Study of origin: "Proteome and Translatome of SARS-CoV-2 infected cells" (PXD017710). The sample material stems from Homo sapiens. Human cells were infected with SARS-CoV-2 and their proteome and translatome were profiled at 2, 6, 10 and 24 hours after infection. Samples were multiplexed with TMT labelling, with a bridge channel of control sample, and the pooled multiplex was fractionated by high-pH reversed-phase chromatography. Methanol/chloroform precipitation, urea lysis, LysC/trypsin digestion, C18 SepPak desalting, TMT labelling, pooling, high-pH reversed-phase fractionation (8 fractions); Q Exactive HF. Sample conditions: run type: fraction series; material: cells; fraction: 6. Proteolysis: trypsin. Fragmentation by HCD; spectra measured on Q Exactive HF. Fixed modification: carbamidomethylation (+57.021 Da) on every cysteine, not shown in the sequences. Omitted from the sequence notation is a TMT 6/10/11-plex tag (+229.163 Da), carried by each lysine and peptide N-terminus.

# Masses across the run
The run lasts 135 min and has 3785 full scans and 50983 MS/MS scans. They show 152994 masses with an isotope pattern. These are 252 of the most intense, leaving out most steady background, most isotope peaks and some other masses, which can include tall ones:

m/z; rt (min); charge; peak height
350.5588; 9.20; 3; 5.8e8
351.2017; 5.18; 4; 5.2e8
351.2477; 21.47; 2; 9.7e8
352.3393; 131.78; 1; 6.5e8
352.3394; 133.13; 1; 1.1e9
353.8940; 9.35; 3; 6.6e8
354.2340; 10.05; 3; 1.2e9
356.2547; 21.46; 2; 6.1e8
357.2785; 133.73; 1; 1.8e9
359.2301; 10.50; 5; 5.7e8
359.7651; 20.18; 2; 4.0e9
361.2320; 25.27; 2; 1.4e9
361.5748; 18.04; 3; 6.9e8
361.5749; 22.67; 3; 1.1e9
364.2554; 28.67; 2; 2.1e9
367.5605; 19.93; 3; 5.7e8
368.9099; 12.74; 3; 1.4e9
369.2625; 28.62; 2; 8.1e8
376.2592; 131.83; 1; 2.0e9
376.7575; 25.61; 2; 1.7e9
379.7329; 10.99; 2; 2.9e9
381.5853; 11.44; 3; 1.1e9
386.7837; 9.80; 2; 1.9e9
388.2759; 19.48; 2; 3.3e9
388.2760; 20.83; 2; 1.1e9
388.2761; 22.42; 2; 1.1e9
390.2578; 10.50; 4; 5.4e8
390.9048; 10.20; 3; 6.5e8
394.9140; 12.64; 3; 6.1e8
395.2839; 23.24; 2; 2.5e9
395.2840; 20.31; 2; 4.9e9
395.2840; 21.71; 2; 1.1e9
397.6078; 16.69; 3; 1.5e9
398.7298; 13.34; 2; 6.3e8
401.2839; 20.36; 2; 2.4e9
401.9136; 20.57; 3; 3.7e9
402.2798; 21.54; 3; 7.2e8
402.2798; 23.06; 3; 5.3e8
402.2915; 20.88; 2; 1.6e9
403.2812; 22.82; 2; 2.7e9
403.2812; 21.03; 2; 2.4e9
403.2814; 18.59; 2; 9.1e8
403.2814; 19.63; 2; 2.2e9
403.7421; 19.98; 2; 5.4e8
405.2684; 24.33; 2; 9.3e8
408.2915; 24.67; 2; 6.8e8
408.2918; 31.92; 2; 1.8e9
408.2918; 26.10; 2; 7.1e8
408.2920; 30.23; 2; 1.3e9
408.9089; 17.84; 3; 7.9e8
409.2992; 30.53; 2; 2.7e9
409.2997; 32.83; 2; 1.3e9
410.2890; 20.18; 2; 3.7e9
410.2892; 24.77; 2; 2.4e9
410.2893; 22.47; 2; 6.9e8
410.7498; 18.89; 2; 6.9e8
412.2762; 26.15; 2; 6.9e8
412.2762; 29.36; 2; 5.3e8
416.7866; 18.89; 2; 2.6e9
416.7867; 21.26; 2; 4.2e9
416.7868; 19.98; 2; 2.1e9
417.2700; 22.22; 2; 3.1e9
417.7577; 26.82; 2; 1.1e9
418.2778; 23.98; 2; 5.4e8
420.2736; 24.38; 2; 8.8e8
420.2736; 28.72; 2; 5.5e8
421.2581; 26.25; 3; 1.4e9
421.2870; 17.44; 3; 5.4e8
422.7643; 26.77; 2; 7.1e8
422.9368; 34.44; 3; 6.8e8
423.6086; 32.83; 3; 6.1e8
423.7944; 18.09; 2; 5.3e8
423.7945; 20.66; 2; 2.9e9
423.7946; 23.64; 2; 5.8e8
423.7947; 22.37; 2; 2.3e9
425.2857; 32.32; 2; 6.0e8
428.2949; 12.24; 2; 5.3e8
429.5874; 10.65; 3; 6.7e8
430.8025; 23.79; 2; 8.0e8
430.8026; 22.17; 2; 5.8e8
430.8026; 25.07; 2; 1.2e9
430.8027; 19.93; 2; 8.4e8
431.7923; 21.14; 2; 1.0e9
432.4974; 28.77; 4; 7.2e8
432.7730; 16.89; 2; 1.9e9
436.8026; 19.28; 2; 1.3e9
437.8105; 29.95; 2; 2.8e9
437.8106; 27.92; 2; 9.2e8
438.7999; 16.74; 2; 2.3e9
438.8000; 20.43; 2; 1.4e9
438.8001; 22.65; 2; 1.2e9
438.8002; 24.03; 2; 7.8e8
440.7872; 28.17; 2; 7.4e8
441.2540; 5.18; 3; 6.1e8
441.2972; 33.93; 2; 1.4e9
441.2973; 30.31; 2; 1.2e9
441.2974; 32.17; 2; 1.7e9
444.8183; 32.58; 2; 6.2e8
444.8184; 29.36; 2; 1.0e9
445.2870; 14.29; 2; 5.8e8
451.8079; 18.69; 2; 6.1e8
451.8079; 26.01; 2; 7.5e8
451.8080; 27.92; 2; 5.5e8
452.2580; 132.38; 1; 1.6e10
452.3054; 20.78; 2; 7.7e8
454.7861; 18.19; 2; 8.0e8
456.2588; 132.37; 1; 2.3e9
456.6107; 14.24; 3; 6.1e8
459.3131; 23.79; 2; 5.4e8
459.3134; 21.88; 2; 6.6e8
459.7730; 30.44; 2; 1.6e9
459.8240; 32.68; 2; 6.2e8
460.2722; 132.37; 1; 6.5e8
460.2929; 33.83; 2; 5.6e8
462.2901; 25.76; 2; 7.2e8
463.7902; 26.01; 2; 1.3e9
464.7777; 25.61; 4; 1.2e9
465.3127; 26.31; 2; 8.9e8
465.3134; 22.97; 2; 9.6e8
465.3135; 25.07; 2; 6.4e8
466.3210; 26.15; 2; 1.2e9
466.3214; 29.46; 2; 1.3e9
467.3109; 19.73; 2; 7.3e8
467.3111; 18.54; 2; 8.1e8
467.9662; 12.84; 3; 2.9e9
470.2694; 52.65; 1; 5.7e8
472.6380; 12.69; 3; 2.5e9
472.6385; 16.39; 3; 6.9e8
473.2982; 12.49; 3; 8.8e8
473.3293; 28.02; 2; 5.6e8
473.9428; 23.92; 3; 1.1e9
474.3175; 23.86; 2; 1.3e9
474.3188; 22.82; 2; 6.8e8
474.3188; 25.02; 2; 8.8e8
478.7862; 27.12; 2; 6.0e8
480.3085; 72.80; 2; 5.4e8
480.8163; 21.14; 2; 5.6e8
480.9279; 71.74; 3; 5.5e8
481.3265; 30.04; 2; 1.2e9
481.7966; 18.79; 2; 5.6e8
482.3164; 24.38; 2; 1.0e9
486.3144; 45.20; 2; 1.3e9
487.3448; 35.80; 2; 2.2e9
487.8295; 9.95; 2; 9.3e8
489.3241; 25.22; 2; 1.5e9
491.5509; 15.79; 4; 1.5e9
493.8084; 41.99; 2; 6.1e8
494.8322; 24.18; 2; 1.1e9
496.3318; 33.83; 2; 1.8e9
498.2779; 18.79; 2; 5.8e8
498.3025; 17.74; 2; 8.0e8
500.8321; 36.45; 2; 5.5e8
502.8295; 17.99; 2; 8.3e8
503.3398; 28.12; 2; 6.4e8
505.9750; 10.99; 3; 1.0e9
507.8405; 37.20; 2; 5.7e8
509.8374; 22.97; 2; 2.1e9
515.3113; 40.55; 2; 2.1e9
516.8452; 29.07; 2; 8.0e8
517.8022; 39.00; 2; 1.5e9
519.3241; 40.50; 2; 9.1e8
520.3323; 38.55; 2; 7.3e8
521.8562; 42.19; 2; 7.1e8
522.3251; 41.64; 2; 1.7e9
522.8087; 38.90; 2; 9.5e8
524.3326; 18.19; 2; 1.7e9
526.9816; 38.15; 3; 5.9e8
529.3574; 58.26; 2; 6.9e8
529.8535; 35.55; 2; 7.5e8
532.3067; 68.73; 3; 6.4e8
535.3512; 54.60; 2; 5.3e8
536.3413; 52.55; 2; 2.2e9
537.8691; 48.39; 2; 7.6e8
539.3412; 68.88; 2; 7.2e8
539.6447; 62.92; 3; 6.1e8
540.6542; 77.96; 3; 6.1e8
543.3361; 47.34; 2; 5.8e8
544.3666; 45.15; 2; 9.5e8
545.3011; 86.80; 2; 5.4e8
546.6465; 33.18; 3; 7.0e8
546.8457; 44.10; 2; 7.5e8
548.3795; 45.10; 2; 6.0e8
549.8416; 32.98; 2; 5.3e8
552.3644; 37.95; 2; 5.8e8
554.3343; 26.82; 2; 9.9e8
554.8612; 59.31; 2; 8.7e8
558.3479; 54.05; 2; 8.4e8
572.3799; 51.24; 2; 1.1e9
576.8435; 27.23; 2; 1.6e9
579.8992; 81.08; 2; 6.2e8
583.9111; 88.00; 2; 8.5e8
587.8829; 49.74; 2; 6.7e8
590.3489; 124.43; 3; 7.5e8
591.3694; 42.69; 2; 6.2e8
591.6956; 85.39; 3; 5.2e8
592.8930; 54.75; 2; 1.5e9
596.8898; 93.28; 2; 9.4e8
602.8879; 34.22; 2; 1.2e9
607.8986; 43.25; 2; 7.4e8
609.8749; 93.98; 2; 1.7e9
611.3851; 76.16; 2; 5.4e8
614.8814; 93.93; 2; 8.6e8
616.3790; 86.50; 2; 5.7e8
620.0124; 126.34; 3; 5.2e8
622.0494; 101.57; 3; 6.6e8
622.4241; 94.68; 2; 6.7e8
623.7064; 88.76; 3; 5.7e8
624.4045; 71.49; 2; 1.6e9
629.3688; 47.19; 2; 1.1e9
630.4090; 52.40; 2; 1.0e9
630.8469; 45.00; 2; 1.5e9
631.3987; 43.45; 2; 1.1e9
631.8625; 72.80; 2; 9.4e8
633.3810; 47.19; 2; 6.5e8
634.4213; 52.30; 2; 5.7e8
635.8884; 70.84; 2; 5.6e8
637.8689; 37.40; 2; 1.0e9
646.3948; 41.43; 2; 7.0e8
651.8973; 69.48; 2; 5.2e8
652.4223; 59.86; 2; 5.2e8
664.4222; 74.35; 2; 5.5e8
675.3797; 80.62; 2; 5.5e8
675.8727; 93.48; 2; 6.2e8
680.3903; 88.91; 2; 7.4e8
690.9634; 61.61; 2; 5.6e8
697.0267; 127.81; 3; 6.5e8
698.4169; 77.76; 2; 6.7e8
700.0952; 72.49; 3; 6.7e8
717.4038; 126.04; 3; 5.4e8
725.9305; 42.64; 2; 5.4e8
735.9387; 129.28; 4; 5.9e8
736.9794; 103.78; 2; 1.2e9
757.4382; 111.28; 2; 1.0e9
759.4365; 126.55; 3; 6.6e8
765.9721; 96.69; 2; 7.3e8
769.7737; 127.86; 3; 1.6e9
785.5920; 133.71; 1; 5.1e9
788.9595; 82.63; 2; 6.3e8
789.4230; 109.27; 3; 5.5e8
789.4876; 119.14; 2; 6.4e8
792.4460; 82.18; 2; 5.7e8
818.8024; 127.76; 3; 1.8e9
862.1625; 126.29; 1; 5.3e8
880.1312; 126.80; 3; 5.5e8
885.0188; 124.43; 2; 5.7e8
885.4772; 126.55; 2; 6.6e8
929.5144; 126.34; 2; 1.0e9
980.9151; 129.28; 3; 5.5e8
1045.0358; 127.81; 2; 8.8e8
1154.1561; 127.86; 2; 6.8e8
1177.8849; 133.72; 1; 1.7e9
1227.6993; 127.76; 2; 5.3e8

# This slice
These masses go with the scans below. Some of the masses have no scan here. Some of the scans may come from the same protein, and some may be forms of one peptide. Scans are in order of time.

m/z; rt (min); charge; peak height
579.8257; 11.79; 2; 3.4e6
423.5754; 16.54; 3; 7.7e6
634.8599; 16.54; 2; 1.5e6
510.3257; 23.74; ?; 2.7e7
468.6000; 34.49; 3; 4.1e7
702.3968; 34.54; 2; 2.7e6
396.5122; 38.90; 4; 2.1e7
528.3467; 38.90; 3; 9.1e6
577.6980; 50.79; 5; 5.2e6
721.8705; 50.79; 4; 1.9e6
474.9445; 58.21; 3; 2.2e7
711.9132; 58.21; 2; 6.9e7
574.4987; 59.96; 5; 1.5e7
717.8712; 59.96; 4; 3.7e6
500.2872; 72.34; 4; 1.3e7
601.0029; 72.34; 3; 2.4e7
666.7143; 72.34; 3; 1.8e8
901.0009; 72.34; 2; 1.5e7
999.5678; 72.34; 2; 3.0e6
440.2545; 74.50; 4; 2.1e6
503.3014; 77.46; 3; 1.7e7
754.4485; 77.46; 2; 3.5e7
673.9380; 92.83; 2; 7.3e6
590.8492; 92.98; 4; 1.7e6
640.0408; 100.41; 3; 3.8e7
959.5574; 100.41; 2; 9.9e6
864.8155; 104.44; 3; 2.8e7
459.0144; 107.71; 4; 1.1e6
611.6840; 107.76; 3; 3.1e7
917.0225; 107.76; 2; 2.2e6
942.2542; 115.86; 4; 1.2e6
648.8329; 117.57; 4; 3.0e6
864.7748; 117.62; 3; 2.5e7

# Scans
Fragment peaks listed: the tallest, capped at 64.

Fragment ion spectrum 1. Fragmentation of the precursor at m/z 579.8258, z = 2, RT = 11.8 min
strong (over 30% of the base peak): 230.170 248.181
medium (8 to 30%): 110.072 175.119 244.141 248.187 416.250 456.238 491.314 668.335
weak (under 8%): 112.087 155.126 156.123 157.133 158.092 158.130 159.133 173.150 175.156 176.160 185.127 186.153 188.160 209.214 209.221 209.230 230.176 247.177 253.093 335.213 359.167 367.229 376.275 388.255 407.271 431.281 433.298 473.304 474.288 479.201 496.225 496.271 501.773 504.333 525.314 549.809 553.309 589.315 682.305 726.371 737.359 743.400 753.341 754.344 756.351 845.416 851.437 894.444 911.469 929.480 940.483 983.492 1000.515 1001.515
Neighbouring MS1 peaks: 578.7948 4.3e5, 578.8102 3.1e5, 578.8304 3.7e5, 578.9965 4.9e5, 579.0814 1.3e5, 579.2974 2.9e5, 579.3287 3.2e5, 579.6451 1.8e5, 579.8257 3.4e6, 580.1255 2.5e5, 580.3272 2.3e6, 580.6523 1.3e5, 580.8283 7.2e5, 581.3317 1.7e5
Peak annotations: -
ID: no confident match

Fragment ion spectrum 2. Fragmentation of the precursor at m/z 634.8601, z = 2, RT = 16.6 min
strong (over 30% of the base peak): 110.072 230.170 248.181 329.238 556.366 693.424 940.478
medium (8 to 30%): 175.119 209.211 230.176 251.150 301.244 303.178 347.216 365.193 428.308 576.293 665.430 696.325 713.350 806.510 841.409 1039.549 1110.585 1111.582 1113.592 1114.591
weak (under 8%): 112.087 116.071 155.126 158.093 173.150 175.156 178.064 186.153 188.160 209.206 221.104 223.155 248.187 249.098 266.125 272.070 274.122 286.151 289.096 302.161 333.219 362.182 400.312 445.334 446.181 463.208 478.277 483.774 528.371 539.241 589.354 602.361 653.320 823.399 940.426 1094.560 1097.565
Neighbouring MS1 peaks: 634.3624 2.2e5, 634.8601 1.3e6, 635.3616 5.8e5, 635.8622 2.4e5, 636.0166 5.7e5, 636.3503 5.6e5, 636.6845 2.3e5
Peak annotations:
110.072  immonium H
112.087  immonium R-NH3
158.093  y(1)-NH3
175.119  y(1)
223.155  int(HL-CO)
230.170  intact tag
251.150  int(HL)
266.125  int(QH)
274.122  int(LC)
286.151  y(2)-NH3
289.096  int(CQ)
301.244  a(1)
303.178  y(2)
329.238  b(1)
347.216  b(4)++
365.193  int(VQH)
400.312  a(2)
428.308  b(2)
446.181  y(3)-NH3
463.208  y(3)
478.277  int(VQHL)
483.774  b(6)++
528.371  a(3)
539.241  int(QHLC)
556.366  b(3)
576.293  y(4)
665.430  a(4)
693.424  b(4)
696.325  y(5)-NH3
713.350  y(5)
806.510  b(5)
841.409  y(6)
940.478  y(7)
ID: VVQHLCQR [very high]
From: Protein THEM6 (THEM6, Q8WUY1)

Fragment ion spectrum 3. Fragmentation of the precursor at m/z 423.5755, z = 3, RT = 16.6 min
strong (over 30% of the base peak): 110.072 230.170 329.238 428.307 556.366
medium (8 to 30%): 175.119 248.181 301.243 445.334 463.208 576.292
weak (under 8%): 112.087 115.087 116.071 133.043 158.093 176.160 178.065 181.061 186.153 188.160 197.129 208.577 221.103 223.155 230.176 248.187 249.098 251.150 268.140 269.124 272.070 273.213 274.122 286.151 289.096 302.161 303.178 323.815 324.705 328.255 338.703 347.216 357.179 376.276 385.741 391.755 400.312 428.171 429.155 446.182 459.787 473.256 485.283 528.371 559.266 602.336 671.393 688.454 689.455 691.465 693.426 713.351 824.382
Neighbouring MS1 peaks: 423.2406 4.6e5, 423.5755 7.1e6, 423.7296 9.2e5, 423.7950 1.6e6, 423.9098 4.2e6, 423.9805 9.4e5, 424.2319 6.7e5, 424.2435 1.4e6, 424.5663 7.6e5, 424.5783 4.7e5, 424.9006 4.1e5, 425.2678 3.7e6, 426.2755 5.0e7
Same neutral mass as scan 2, at another charge and at about the same time. Shared peaks include scan 2's b(3), b(4), b(4)++, y(1), y(2), y(3), y(4) and y(5).
Peak annotations:
110.072  immonium H
112.087  immonium R-NH3
133.043  immonium C(cam)
158.093  y(1)-NH3
175.119  y(1)
223.155  int(HL-CO)
230.170  intact tag
251.150  int(HL)
274.122  int(LC)
286.151  y(2)-NH3
289.096  int(CQ)
301.243  a(1)
303.178  y(2)
329.238  b(1)
338.703  b(4)-NH3++
347.216  b(4)++
357.179  y(5)++
400.312  a(2)
428.307  b(2)
446.182  y(3)-NH3
463.208  y(3)
528.371  a(3)
556.366  b(3)
559.266  y(4)-NH3
576.292  y(4)
693.426  b(4)
713.351  y(5)
824.382  y(6)-NH3
ID: VVQHLCQR [very high]
From: Protein THEM6 (THEM6, Q8WUY1)

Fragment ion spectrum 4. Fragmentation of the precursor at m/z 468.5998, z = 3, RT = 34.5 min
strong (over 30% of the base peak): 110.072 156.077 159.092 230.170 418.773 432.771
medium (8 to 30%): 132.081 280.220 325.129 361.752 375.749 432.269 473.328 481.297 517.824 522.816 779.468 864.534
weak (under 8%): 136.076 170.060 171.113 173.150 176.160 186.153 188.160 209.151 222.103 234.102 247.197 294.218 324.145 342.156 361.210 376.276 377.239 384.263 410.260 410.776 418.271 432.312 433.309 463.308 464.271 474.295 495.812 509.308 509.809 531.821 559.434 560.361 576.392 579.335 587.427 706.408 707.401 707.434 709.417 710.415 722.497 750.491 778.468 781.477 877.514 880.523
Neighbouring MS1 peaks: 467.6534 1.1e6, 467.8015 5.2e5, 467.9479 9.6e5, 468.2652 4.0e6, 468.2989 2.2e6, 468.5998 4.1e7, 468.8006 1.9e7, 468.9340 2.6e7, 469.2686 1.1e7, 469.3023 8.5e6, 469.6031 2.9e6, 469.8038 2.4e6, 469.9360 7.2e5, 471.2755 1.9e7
Peak annotations:
110.072  immonium H
136.076  immonium Y
156.077  y(1)
159.092  immonium W
222.103  y(3)++
230.170  intact tag
294.218  b(1)++
324.145  y(2)-H2O
342.156  y(2)
375.749  b(2)++
432.771  b(3)++
481.297  b(4)++
522.816  b(5)-H2O++
531.821  b(5)++
559.434  a(1)
587.427  b(1)
722.497  a(2)
750.491  b(2)
864.534  b(3)
ID: KYNPTWH [high]
From: Dynein light chain 1, cytoplasmic (DYNLL1, P63167) (or a close relative)

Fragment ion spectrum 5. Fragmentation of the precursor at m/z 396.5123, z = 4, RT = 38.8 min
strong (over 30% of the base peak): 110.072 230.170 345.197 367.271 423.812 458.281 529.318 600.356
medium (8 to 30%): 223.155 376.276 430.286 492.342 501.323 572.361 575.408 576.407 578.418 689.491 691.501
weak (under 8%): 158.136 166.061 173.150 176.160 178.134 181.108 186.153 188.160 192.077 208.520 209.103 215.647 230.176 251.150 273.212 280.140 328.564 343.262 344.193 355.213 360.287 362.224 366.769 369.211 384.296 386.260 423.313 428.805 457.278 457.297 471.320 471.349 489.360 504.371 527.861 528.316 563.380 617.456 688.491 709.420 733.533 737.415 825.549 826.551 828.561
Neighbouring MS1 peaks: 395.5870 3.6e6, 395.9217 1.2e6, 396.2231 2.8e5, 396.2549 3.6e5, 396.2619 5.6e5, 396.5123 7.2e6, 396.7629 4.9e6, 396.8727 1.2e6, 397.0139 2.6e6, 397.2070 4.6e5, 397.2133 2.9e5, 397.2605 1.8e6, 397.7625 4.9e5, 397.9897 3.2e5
Peak annotations:
110.072  immonium H
181.108  int(AH-CO)
209.103  int(AH)
223.155  int(HI-CO)
230.170  intact tag
251.150  int(HI)
280.140  int(AAH)
328.564  y(4)+++
345.197  b(1)
367.271  y(2)++
369.211  b(5)++
376.276  y(1)
423.812  y(3)++
430.286  a(2)
458.281  b(2)
471.349  int(IK)
492.342  y(4)++
501.323  a(3)
527.861  y(5)++
529.318  b(3)
563.380  y(6)++
572.361  a(4)
600.356  b(4)
709.420  a(5)
733.533  y(2)
737.415  b(5)
ID: DIAAHIKK [very high]
From: Dynein light chain 1, cytoplasmic (DYNLL1, P63167)

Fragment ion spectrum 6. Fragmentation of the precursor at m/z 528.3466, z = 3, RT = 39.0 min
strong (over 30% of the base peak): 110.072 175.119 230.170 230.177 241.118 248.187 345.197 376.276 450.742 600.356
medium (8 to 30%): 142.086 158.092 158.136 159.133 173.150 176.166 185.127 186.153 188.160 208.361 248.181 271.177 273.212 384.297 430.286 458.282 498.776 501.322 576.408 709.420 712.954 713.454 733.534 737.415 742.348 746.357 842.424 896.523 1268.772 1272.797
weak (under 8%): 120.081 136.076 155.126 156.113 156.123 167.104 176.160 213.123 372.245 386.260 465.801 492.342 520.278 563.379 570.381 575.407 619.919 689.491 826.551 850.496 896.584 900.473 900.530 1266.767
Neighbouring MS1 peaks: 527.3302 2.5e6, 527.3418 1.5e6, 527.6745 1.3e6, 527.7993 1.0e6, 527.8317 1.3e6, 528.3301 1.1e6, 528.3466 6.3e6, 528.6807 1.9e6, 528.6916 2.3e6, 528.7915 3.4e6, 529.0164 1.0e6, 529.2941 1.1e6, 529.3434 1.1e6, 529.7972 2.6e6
Same neutral mass as scan 5, at another charge and at about the same time. The peaks in common include scan 5's b(1), b(2), b(4), b(5), y(1), y(2), y(4)++ and y(6)++.
Peak annotations:
110.072  immonium H
230.170  intact tag
345.197  b(1)
376.276  y(1)
430.286  a(2)
458.282  b(2)
492.342  y(4)++
501.322  a(3)
563.379  y(6)++
600.356  b(4)
619.919  y(7)++
709.420  a(5)
733.534  y(2)
737.415  b(5)
850.496  b(6)
ID: DIAAHIKK [very high]
From: Dynein light chain 1, cytoplasmic (DYNLL1, P63167)

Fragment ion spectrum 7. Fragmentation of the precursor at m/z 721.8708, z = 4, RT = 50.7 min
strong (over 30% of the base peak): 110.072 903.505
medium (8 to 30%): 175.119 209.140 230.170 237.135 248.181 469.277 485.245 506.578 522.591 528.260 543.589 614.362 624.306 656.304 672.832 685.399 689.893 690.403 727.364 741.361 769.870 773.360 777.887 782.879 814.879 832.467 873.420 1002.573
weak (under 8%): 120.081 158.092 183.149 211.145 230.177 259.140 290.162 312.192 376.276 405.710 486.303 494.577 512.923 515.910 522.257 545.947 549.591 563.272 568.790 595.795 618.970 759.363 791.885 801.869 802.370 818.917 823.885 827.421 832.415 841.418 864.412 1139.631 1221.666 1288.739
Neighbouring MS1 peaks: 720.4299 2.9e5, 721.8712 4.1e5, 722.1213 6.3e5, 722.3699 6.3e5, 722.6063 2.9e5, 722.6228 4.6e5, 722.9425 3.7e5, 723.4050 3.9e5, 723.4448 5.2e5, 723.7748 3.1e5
Peak annotations:
110.072  immonium H
120.081  immonium F
158.092  y(1)-NH3
175.119  y(1)
183.149  int(PI-CO)
209.140  int(VH-CO)
211.145  int(PI)
230.170  intact tag
237.135  int(VH)
259.140  y(2)-NH3
312.192  int(PIT)
405.710  b(4)++
469.277  y(4)-NH3
486.303  y(4)
515.910  b(11)+++
549.591  b(12)+++
563.272  b(7)++
614.362  y(6)
656.304  b(9)++
685.399  y(7)
773.360  b(11)++
814.879  b(12)-H2O++
823.885  b(12)++
832.467  y(8)
864.412  b(13)-H2O++
873.420  b(13)++
903.505  y(9)
1002.573  y(10)
1139.631  y(11)
1221.666  y(12)-NH3
ID: CTYRPAM[Oxidation]EGPHTVHVAFAGAPITR [very high]
From: Filamin-C (FLNC, Q14315)

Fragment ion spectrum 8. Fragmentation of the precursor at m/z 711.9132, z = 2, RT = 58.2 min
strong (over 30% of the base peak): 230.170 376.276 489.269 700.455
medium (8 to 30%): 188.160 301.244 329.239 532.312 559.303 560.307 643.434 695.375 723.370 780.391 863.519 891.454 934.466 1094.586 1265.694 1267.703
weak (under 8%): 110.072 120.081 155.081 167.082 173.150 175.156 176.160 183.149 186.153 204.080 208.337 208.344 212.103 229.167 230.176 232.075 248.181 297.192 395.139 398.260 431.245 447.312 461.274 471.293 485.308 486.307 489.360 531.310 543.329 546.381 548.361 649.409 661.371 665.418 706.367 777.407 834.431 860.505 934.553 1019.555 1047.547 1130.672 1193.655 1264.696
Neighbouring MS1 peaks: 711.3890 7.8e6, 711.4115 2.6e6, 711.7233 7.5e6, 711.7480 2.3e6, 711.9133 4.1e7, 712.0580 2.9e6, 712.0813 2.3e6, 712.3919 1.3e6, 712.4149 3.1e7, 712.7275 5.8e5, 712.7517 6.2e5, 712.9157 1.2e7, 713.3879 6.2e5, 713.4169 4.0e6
Peak annotations:
155.081  int(GP)
204.080  int(CA-CO)
212.103  int(GPG)
230.170  intact tag
232.075  int(CA)
301.244  a(1)
329.239  b(1)
376.276  y(1)
395.139  int(CAY)
461.274  a(2)
489.269  b(2)
489.360  y(2)
532.312  a(3)
546.381  y(3)
560.307  b(3)
643.434  y(4)
695.375  a(4)
700.455  y(5)
723.370  b(4)
780.391  b(5)
863.519  y(6)
934.466  b(7)
934.553  y(7)
1019.555  a(8)
1047.547  b(8)
1094.586  y(8)
ID: VCAYGPGLK [very high]
From: Filamin-C (FLNC, Q14315)

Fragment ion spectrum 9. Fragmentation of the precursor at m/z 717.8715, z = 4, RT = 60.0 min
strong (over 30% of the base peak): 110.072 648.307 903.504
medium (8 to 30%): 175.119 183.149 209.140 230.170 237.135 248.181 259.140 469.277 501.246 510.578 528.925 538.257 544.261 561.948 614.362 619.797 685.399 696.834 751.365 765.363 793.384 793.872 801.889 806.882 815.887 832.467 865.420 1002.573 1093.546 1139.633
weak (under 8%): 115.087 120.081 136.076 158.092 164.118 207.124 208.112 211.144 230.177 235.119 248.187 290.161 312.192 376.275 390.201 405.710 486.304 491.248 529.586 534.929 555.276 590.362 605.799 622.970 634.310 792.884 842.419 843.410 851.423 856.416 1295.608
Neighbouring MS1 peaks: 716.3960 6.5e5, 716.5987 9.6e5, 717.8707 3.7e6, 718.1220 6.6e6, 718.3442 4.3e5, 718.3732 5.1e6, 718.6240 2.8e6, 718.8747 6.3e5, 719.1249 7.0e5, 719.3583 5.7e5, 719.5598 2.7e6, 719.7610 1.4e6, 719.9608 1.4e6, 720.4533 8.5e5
Against scan 7, the neutral mass is about 16.00 Da lighter. Shared peaks include that scan's y(1), y(4), y(6), y(7), y(8), y(9), y(10) and y(11). Moved by the same mass, divided by the ion's charge: scan 7's b(7)++ to 555.276, b(9)++ to 648.307, b(11)++ to 765.363, b(11)+++ to 510.578, b(12)++ to 815.887.
Peak annotations:
110.072  immonium H
120.081  immonium F
136.076  immonium Y
158.092  y(1)-NH3
175.119  y(1)
183.149  int(PI-CO)
207.124  int(PH-CO)
209.140  int(VH-CO)
211.144  int(PI)
230.170  intact tag
235.119  int(PH)
237.135  int(VH)
259.140  y(2)-NH3
312.192  int(PIT)
390.201  b(1)
405.710  b(4)++
469.277  y(4)-NH3
486.304  y(4)
491.248  b(2)
510.578  b(11)+++
544.261  b(12)+++
555.276  b(7)++
614.362  y(6)
619.797  b(8)++
622.970  b(14)+++
648.307  b(9)++
685.399  y(7)
696.834  b(10)++
765.363  b(11)++
793.384  b(4)-NH3
806.882  b(12)-H2O++
815.887  b(12)++
832.467  y(8)
856.416  b(13)-H2O++
865.420  b(13)++
903.504  y(9)
1002.573  y(10)
1139.633  y(11)
1295.608  b(9)
ID: CTYRPAMEGPHTVHVAFAGAPITR [very high]
From: Filamin-C (FLNC, Q14315)

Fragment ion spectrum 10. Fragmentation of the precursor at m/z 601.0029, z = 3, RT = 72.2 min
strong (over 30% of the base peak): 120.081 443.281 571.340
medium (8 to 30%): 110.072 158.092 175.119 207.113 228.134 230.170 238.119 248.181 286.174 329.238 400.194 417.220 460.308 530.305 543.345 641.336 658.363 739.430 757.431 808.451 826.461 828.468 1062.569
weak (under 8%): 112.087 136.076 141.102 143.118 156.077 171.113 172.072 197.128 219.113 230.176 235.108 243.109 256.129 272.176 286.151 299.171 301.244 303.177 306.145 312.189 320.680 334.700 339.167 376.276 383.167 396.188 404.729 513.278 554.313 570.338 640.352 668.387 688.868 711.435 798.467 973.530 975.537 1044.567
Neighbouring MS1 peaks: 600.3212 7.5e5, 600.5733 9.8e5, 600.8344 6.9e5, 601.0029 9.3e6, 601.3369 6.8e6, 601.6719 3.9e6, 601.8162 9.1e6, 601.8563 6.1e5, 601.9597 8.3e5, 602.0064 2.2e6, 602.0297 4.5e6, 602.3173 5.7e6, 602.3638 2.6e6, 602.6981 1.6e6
Peak annotations:
112.087  immonium R-NH3
120.081  immonium F
143.118  int(AV-CO)
158.092  y(1)-NH3
171.113  int(AV)
172.072  int(NG)
175.119  y(1)
207.113  int(SF-CO)
219.113  int(FA)
228.134  int(VQ)
230.170  intact tag
235.108  int(SF)
238.119  int(PAS-H2O)
243.109  int(NQ)
256.129  int(PAS)
286.151  y(3)-NH3
299.171  int(AVQ)
301.244  a(1)
303.177  y(3)
306.145  int(ASF)
329.238  b(1)
400.194  y(4)-NH3
417.220  y(4)
443.281  b(2)
513.278  y(5)-NH3
530.305  y(5)
543.345  a(3)
554.313  b(3)-NH3
571.340  b(3)
641.336  y(6)-NH3
658.363  y(6)
668.387  b(4)
711.435  a(5)
739.430  b(5)
757.431  y(7)
798.467  a(6)
808.451  b(6)-H2O
826.461  b(6)
828.468  y(8)
973.530  b(7)
975.537  y(9)
1044.567  b(8)
1062.569  y(10)
ID: VNQPASFAVQLNGAR [very high]
From: Filamin-C (FLNC, Q14315)

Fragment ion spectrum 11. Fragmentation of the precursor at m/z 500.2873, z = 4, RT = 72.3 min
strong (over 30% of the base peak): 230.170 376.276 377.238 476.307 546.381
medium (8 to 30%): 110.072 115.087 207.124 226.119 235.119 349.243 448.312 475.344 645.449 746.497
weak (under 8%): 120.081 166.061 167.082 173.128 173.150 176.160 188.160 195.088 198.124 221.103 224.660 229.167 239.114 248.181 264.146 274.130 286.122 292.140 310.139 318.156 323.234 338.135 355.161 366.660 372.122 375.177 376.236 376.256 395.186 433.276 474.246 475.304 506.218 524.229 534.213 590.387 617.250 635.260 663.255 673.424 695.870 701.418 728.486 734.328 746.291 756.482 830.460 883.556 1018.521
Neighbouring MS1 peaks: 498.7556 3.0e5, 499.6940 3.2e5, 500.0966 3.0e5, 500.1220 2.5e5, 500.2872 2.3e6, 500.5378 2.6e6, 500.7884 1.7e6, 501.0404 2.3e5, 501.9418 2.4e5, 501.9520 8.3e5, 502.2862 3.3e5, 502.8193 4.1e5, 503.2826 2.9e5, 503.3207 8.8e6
Peak annotations:
110.072  immonium H
120.081  immonium F
198.124  int(PQ-CO)
207.124  int(PH-CO)
221.103  int(HT-H2O)
226.119  int(PQ)
230.170  intact tag
235.119  int(PH)
239.114  int(HT)
286.122  int(MGP)
292.140  int(GPH)
349.243  a(1)
355.161  int(PQE)
376.276  y(1)
377.238  b(1)
433.276  y(6)-H2O++
448.312  a(2)
475.344  y(2)
476.307  b(2)
546.381  y(3)
645.449  y(4)
673.424  a(4)
701.418  b(4)
728.486  y(5)-H2O
746.497  y(5)
830.460  b(5)
883.556  y(6)
1018.521  b(7)
ID: FVPQEMGPHTVAVK [very high]
From: Filamin-C (FLNC, Q14315)

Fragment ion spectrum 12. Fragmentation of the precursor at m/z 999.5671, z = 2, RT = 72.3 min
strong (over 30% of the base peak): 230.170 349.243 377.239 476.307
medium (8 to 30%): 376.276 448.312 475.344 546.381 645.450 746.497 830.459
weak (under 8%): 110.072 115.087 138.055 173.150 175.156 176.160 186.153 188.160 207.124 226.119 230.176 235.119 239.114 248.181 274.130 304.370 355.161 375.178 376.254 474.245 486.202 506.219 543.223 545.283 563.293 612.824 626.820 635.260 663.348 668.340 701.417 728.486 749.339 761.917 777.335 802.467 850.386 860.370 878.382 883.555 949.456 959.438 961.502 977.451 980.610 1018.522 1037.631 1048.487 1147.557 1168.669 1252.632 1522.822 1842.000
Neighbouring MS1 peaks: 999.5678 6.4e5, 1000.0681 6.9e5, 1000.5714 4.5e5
Same neutral mass as scan 11, in a different charge state and at about the same time. Recurring here: scan 11's b(5), b(7), y(1), y(2), y(3), y(4), y(5) and y(6).
Peak annotations:
110.072  immonium H
207.124  int(PH-CO)
226.119  int(PQ)
230.170  intact tag
235.119  int(PH)
239.114  int(HT)
349.243  a(1)
355.161  int(PQE)
376.276  y(1)
377.239  b(1)
448.312  a(2)
475.344  y(2)
476.307  b(2)
486.202  int(PQEM)
543.223  int(PQEMG)
546.381  y(3)
626.820  b(9)++
645.450  y(4)
668.340  b(10)-H2O++
701.417  b(4)
728.486  y(5)-H2O
746.497  y(5)
761.917  y(12)++
802.467  a(5)
830.459  b(5)
883.555  y(6)
961.502  b(6)
980.610  y(7)
1018.522  b(7)
1037.631  y(8)
1168.669  y(9)
1252.632  b(9)
1522.822  y(12)
ID: FVPQEMGPHTVAVK [very high]
From: Filamin-C (FLNC, Q14315)

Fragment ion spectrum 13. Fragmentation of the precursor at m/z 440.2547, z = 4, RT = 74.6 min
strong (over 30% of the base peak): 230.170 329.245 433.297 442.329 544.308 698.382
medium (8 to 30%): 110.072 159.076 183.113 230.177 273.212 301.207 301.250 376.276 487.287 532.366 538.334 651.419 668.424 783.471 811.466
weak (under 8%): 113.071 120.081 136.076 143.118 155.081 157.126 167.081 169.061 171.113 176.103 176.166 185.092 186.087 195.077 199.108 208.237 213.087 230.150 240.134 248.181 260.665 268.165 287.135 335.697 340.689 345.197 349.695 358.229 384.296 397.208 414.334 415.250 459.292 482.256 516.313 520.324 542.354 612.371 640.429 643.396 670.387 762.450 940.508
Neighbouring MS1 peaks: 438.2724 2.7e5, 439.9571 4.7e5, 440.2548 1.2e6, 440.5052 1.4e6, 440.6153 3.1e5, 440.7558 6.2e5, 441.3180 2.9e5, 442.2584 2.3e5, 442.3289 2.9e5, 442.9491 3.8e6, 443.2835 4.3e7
Peak annotations:
143.118  int(GL-CO)
155.081  int(GP)
159.076  int(TG)
171.113  int(GL)
186.087  int(GQ)
230.170  intact tag
268.165  int(PGL)
273.212  a(1)
287.135  int(TGQ)
301.207  b(1)
376.276  y(1)
397.208  int(PGLE)
433.297  y(2)
459.292  a(2)
487.287  b(2)
516.313  a(3)
532.366  y(3)
544.308  b(3)
643.396  y(4)-NH3
670.387  a(5)
698.382  b(5)
783.471  a(6)
811.466  b(6)
940.508  b(7)
ID: AWGPGLETGQVGK [very high]
From: Filamin-C (FLNC, Q14315)

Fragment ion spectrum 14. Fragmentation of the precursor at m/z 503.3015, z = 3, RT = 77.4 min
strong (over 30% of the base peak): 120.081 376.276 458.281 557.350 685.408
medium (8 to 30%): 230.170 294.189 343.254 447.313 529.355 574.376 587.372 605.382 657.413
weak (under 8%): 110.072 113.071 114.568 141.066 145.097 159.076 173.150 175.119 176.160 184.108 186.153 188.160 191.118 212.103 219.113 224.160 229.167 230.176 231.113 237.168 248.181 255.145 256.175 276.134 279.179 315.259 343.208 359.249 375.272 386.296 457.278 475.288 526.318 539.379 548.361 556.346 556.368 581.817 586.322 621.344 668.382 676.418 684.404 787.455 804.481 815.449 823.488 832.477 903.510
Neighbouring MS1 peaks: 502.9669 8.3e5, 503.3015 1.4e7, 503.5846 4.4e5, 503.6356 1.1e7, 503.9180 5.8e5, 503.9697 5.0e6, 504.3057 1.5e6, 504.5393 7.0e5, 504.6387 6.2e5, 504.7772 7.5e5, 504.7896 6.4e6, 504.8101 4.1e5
Peak annotations:
120.081  immonium F
141.066  int(GT-H2O)
159.076  int(GT)
191.118  int(FA-CO)
219.113  int(FA)
224.160  y(2)++
230.170  intact tag
276.134  int(QF)
294.189  y(4)-H2O++
315.259  a(1)
343.254  b(1)
359.249  y(1)-NH3
376.276  y(1)
447.313  y(2)
458.281  b(2)
529.355  a(3)
548.361  y(3)
557.350  b(3)
587.372  y(4)-H2O
605.382  y(4)
657.413  a(4)
668.382  b(4)-NH3
676.418  y(5)
685.408  b(4)
804.481  a(5)
815.449  b(5)-NH3
823.488  y(6)
832.477  b(5)
903.510  b(6)
ID: LDVQFAGTAK [very high]
From: Filamin-C (FLNC, Q14315)

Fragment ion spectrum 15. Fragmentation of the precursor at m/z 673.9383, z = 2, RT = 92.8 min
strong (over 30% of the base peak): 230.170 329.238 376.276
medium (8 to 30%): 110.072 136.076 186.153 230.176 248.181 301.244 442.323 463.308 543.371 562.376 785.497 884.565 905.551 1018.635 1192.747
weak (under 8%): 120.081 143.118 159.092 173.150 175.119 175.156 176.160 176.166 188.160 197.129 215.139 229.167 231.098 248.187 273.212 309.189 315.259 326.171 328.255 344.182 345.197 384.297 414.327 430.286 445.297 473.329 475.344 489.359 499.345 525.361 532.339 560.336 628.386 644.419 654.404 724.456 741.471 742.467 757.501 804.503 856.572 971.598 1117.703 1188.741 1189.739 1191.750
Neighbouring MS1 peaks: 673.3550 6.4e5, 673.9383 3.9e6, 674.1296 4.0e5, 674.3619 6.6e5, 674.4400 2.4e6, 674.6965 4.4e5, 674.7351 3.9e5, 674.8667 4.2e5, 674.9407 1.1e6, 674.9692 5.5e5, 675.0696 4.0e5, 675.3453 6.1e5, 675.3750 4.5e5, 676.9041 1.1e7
Peak annotations:
197.129  int(LT-H2O)
215.139  int(LT)
230.170  intact tag
231.098  int(TE)
301.244  a(1)
326.171  int(LTE-H2O)
329.238  b(1)
344.182  int(LTE)
376.276  y(1)
414.327  a(2)
442.323  b(2)
445.297  y(2)-H2O
463.308  y(2)
525.361  b(3)-H2O
543.371  b(3)
562.376  y(3)
654.404  b(4)-H2O
757.501  a(5)
785.497  b(5)
804.503  y(5)
856.572  a(6)
884.565  b(6)
905.551  y(6)
971.598  b(7)
1018.635  y(7)
ID: VLTELVSK [very high]
From: Retinoic acid receptor RXR-beta (RXRB, P28702) (or a close relative)

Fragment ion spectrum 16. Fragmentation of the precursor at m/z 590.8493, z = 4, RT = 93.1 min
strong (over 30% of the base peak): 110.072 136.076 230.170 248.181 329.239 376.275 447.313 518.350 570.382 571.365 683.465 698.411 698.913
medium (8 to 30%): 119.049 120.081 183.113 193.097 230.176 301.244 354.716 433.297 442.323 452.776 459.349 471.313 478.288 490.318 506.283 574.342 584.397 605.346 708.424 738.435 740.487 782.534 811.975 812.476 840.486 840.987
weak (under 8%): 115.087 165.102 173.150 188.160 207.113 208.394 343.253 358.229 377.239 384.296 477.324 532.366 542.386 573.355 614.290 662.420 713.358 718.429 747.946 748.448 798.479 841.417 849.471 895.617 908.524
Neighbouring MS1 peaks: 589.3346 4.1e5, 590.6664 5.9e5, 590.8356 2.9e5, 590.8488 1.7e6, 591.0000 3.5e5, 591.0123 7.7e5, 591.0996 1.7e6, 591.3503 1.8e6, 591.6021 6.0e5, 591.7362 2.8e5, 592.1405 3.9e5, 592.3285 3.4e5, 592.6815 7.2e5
Peak annotations:
136.076  immonium Y
230.170  intact tag
301.244  a(1)
329.239  b(1)
376.275  y(1)
442.323  b(2)
447.313  y(2)
518.350  y(3)
542.386  a(3)
570.382  b(3)
683.465  b(4)
698.411  b(10)++
698.913  b(10)++ iso1
738.435  y(5)
747.946  b(11)++
748.448  b(11)++ iso1
782.534  b(5)
811.975  b(12)++
812.476  b(12)++ iso1
840.486  b(13)++
840.987  b(13)++ iso1
849.471  y(6)-NH3
895.617  b(6)
ID: VIQIVINRDDVQGYAAK [very high]
From: AP-2 complex subunit alpha-2 (AP2A2, O94973)

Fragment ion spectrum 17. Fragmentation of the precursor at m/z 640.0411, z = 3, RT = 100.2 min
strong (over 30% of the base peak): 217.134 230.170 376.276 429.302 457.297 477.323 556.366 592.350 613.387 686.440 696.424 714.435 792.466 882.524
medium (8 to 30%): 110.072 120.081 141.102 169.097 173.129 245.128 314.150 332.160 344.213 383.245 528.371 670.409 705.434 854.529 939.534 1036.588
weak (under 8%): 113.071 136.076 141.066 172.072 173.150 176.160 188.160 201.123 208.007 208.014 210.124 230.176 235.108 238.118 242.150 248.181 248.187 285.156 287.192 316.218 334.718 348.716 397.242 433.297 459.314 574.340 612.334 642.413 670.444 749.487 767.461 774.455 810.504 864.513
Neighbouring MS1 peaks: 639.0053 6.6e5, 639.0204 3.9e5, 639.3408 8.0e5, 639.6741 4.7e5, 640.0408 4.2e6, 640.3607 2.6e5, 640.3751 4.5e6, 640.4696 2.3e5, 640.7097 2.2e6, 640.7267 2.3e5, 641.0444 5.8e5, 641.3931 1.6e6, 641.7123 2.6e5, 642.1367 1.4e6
Peak annotations:
120.081  immonium F
141.102  int(PA-CO)
169.097  int(PA)
173.129  int(SI-CO)
201.123  int(SI)
217.134  int(PF-CO)
230.170  intact tag
235.108  int(FS)
245.128  int(PF)
287.192  b(1)
314.150  int(PFS-H2O)
316.218  a(2)
332.160  int(PFS)
344.213  b(2)
376.276  y(1)
429.302  a(3)
457.297  b(3)
459.314  y(2)-H2O
477.323  y(2)
528.371  a(4)
556.366  b(4)
574.340  y(3)-H2O
592.350  y(3)
613.387  b(5)
686.440  a(6)
696.424  b(6)-H2O
705.434  y(4)
714.435  b(6)
774.455  y(5)-H2O
792.466  y(5)
854.529  a(8)
864.513  b(8)-H2O
882.524  b(8)
939.534  y(6)
1036.588  y(7)
ID: GGLVGTPAPFSIDTK [very high]
From: Filamin-C (FLNC, Q14315)

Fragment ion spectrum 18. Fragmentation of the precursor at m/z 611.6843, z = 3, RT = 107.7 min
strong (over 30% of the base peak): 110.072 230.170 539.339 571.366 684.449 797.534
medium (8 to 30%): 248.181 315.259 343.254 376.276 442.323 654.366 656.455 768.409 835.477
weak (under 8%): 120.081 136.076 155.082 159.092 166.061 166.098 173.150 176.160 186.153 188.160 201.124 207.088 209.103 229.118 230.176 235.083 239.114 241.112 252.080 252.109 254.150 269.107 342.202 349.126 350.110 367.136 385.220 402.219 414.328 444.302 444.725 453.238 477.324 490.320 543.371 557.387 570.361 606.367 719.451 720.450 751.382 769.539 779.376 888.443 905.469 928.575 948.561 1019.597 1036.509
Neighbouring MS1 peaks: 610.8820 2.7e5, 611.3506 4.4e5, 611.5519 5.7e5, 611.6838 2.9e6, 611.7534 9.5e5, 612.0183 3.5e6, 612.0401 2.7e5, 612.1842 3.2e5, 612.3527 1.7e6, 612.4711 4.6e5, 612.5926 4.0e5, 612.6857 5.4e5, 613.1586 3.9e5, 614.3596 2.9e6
Peak annotations:
110.072  immonium H
136.076  immonium Y
201.124  int(VE-CO)
229.118  int(VE)
230.170  intact tag
241.112  int(MH-CO)
252.109  int(HN)
269.107  int(MH)
315.259  a(1)
342.202  int(VEL)
343.254  b(1)
367.136  int(HND)
376.276  y(1)
414.328  a(2)
442.323  b(2)
444.725  y(5)-NH3++
453.238  y(5)++
539.339  y(2)
543.371  a(3)
571.366  b(3)
654.366  y(3)
656.455  a(4)
684.449  b(4)
751.382  y(4)-NH3
768.409  y(4)
769.539  a(5)
797.534  b(5)
888.443  y(5)-NH3
905.469  y(5)
928.575  b(6)
1036.509  y(6)
ID: LVELLMHNDYK [very high]
From: Importin subunit alpha-5 (KPNA1, P52294) (or a close relative)

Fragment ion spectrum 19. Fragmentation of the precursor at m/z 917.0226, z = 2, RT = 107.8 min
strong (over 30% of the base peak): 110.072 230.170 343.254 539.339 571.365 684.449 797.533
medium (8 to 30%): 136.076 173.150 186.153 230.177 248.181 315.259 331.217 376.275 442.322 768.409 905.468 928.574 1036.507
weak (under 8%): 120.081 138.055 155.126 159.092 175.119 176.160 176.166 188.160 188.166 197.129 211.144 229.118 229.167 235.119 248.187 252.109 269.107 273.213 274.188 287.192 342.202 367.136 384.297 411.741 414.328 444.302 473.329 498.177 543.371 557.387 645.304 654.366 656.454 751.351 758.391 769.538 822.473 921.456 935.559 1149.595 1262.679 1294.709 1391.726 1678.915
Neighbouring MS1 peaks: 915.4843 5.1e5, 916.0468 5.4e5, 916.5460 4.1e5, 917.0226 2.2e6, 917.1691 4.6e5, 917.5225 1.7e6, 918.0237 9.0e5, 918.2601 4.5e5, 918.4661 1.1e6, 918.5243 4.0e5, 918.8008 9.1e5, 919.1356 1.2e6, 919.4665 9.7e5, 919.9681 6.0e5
The same neutral mass as scan 18, in a different charge state and at about the same time. Recurring here: scan 18's b(5), b(6), y(1), y(2), y(3), y(4), y(5) and y(6).
Peak annotations:
110.072  immonium H
136.076  immonium Y
229.118  int(VE)
230.170  intact tag
252.109  int(HN)
269.107  int(MH)
315.259  a(1)
342.202  int(VEL)
343.254  b(1)
367.136  int(HND)
376.275  y(1)
414.328  a(2)
442.322  b(2)
498.177  int(MHND)
539.339  y(2)
543.371  a(3)
571.365  b(3)
654.366  y(3)
656.454  a(4)
684.449  b(4)
768.409  y(4)
769.538  a(5)
797.533  b(5)
905.468  y(5)
928.574  b(6)
1036.507  y(6)
1149.595  y(7)
1262.679  y(8)
1294.709  b(9)
1391.726  y(9)
ID: LVELLMHNDYK [very high]
From: Importin subunit alpha-5 (KPNA1, P52294) (or a close relative)

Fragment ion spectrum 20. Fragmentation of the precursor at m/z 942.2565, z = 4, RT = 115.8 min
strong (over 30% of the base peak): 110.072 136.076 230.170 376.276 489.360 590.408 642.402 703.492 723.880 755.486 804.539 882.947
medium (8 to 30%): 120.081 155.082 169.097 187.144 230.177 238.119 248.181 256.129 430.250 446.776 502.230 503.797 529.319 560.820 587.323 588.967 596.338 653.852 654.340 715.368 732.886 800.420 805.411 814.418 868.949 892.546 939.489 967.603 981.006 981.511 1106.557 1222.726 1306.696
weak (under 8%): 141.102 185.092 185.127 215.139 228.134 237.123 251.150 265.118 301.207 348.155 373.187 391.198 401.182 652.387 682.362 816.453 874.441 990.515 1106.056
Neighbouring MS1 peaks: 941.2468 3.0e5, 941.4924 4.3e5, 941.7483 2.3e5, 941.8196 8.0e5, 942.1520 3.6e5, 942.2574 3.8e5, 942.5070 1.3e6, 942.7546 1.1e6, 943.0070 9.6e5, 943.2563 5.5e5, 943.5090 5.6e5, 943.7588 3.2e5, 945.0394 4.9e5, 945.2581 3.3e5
Peak annotations:
110.072  immonium H
120.081  immonium F
136.076  immonium Y
141.102  int(PA-CO)
155.082  int(PG)
169.097  int(PA)
185.092  int(SP)
187.144  int(IT-CO)
215.139  int(IT)
230.170  intact tag
237.123  int(TY-CO)
238.119  int(SPA-H2O)
251.150  int(IH)
256.129  int(SPA)
265.118  int(TY)
301.207  b(1)
348.155  int(YSP)
373.187  int(AFPG)
376.276  y(1)
430.250  b(2)
446.776  b(6)++
489.360  y(2)
503.797  b(7)++
529.319  b(3)
560.820  b(8)++
588.967  b(14)+++
590.408  y(3)
596.338  b(9)++
642.402  b(4)
653.852  b(10)++
682.362  b(11)++
703.492  y(4)
723.880  b(12)-H2O++
732.886  b(12)++
755.486  b(5)
804.539  y(5)
805.411  b(13)-H2O++
814.418  b(13)++
874.441  b(14)-NH3++
882.947  b(14)++
892.546  b(6)
939.489  b(15)++
967.603  y(6)
981.006  b(16)-H2O++
981.511  b(16)-H2O++ iso1
1106.056  b(18)-H2O++
1106.557  b(18)-NH3++
1222.726  y(9)
1306.696  b(10)
ID: AEVLIHNNADGTYHITYSPAFPGTYTITIK [very high]
From: Filamin-C (FLNC, Q14315)

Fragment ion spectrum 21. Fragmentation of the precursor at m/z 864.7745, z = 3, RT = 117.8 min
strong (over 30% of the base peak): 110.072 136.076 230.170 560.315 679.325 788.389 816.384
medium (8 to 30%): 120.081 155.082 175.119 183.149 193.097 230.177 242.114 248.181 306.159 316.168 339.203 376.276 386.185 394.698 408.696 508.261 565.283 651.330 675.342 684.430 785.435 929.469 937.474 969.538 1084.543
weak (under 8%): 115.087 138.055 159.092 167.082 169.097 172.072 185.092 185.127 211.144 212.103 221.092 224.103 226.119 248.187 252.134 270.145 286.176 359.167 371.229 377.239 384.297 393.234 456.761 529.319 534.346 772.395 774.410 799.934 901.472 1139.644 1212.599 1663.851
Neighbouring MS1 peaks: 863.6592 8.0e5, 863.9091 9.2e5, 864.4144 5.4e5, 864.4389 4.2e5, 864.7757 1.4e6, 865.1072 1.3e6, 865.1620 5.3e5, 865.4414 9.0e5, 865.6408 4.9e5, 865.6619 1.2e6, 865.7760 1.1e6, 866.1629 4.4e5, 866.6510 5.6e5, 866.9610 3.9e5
Peak annotations:
110.072  immonium H
120.081  immonium F
136.076  immonium Y
155.082  int(PG)
167.082  int(SP-H2O)
172.072  int(GN)
175.119  y(1)
183.149  int(IP-CO)
185.092  int(SP)
185.127  int(AI)
211.144  int(IP)
224.103  int(PGS-H2O)
230.170  intact tag
242.114  int(PGS)
339.203  int(PLQ)
359.167  y(3)-NH3
393.234  b(1)
408.696  b(5)++
508.261  b(2)
560.315  y(5)
565.283  b(3)
651.330  a(4)
675.342  y(6)
679.325  b(4)
774.410  y(7)
788.389  a(5)
816.384  b(5)
901.472  a(6)
929.469  b(6)
937.474  y(8)
1084.543  y(9)
1212.599  y(10)
1663.851  y(15)
ID: YDGNHIPGSPLQFYVDAINSR [very high]
From: Filamin-C (FLNC, Q14315)

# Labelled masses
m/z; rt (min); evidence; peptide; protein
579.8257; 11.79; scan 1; no label; -
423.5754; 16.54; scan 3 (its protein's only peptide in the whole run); VVQHLCQR; THEM6 (rests on one peptide)
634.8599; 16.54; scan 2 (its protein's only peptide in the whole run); VVQHLCQR; THEM6 (rests on one peptide)
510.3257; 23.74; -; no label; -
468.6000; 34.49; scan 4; KYNPTWH; DYNLL1 (or a close relative)
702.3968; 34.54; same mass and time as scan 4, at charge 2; KYNPTWH; DYNLL1 (or a close relative)
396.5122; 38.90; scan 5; DIAAHIKK; DYNLL1
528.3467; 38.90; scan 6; DIAAHIKK; DYNLL1
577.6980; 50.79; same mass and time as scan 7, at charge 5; CTYRPAM[Oxidation]EGPHTVHVAFAGAPITR; FLNC
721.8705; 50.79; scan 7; CTYRPAM[Oxidation]EGPHTVHVAFAGAPITR; FLNC
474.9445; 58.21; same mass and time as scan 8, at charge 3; VCAYGPGLK; FLNC
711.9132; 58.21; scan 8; VCAYGPGLK; FLNC
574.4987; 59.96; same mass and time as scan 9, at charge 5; CTYRPAMEGPHTVHVAFAGAPITR; FLNC
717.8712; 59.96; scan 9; CTYRPAMEGPHTVHVAFAGAPITR; FLNC
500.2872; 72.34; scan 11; FVPQEMGPHTVAVK; FLNC
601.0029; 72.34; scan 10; VNQPASFAVQLNGAR; FLNC
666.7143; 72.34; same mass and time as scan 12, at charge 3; FVPQEMGPHTVAVK; FLNC
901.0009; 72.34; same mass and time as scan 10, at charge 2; VNQPASFAVQLNGAR; FLNC
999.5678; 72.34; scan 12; FVPQEMGPHTVAVK; FLNC
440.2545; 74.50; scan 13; AWGPGLETGQVGK; FLNC
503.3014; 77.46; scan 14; LDVQFAGTAK; FLNC
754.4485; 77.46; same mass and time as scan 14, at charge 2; LDVQFAGTAK; FLNC
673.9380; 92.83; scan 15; VLTELVSK; RXRB (or a close relative)
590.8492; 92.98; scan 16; VIQIVINRDDVQGYAAK; AP2A2
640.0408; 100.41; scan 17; GGLVGTPAPFSIDTK; FLNC
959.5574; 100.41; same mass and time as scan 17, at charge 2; GGLVGTPAPFSIDTK; FLNC
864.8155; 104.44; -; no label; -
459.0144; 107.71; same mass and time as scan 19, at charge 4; LVELLMHNDYK; KPNA1 (or a close relative)
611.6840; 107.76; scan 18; LVELLMHNDYK; KPNA1 (or a close relative)
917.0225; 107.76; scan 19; LVELLMHNDYK; KPNA1 (or a close relative)
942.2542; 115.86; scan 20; AEVLIHNNADGTYHITYSPAFPGTYTITIK; FLNC
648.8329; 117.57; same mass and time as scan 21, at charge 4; YDGNHIPGSPLQFYVDAINSR; FLNC
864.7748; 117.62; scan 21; YDGNHIPGSPLQFYVDAINSR; FLNC

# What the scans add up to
- Scans 4, 5 and 6: 2 peptides of Dynein light chain 1, cytoplasmic (DYNLL1, P63167). These scans cover residues 37-44 and 49-55 of its 89 residues. 1 of the peptides could also come from a close relative.
- Scans 7, 8, 9, 10, 11, 12, 13, 14, 17, 20 and 21: 9 peptides of Filamin-C (FLNC, Q14315). These scans cover residues 438-461, 576-588, 902-911, 1065-1088, 1200-1229, 1840-1860, 2278-2291 and 2423-2437 of its 2725 residues.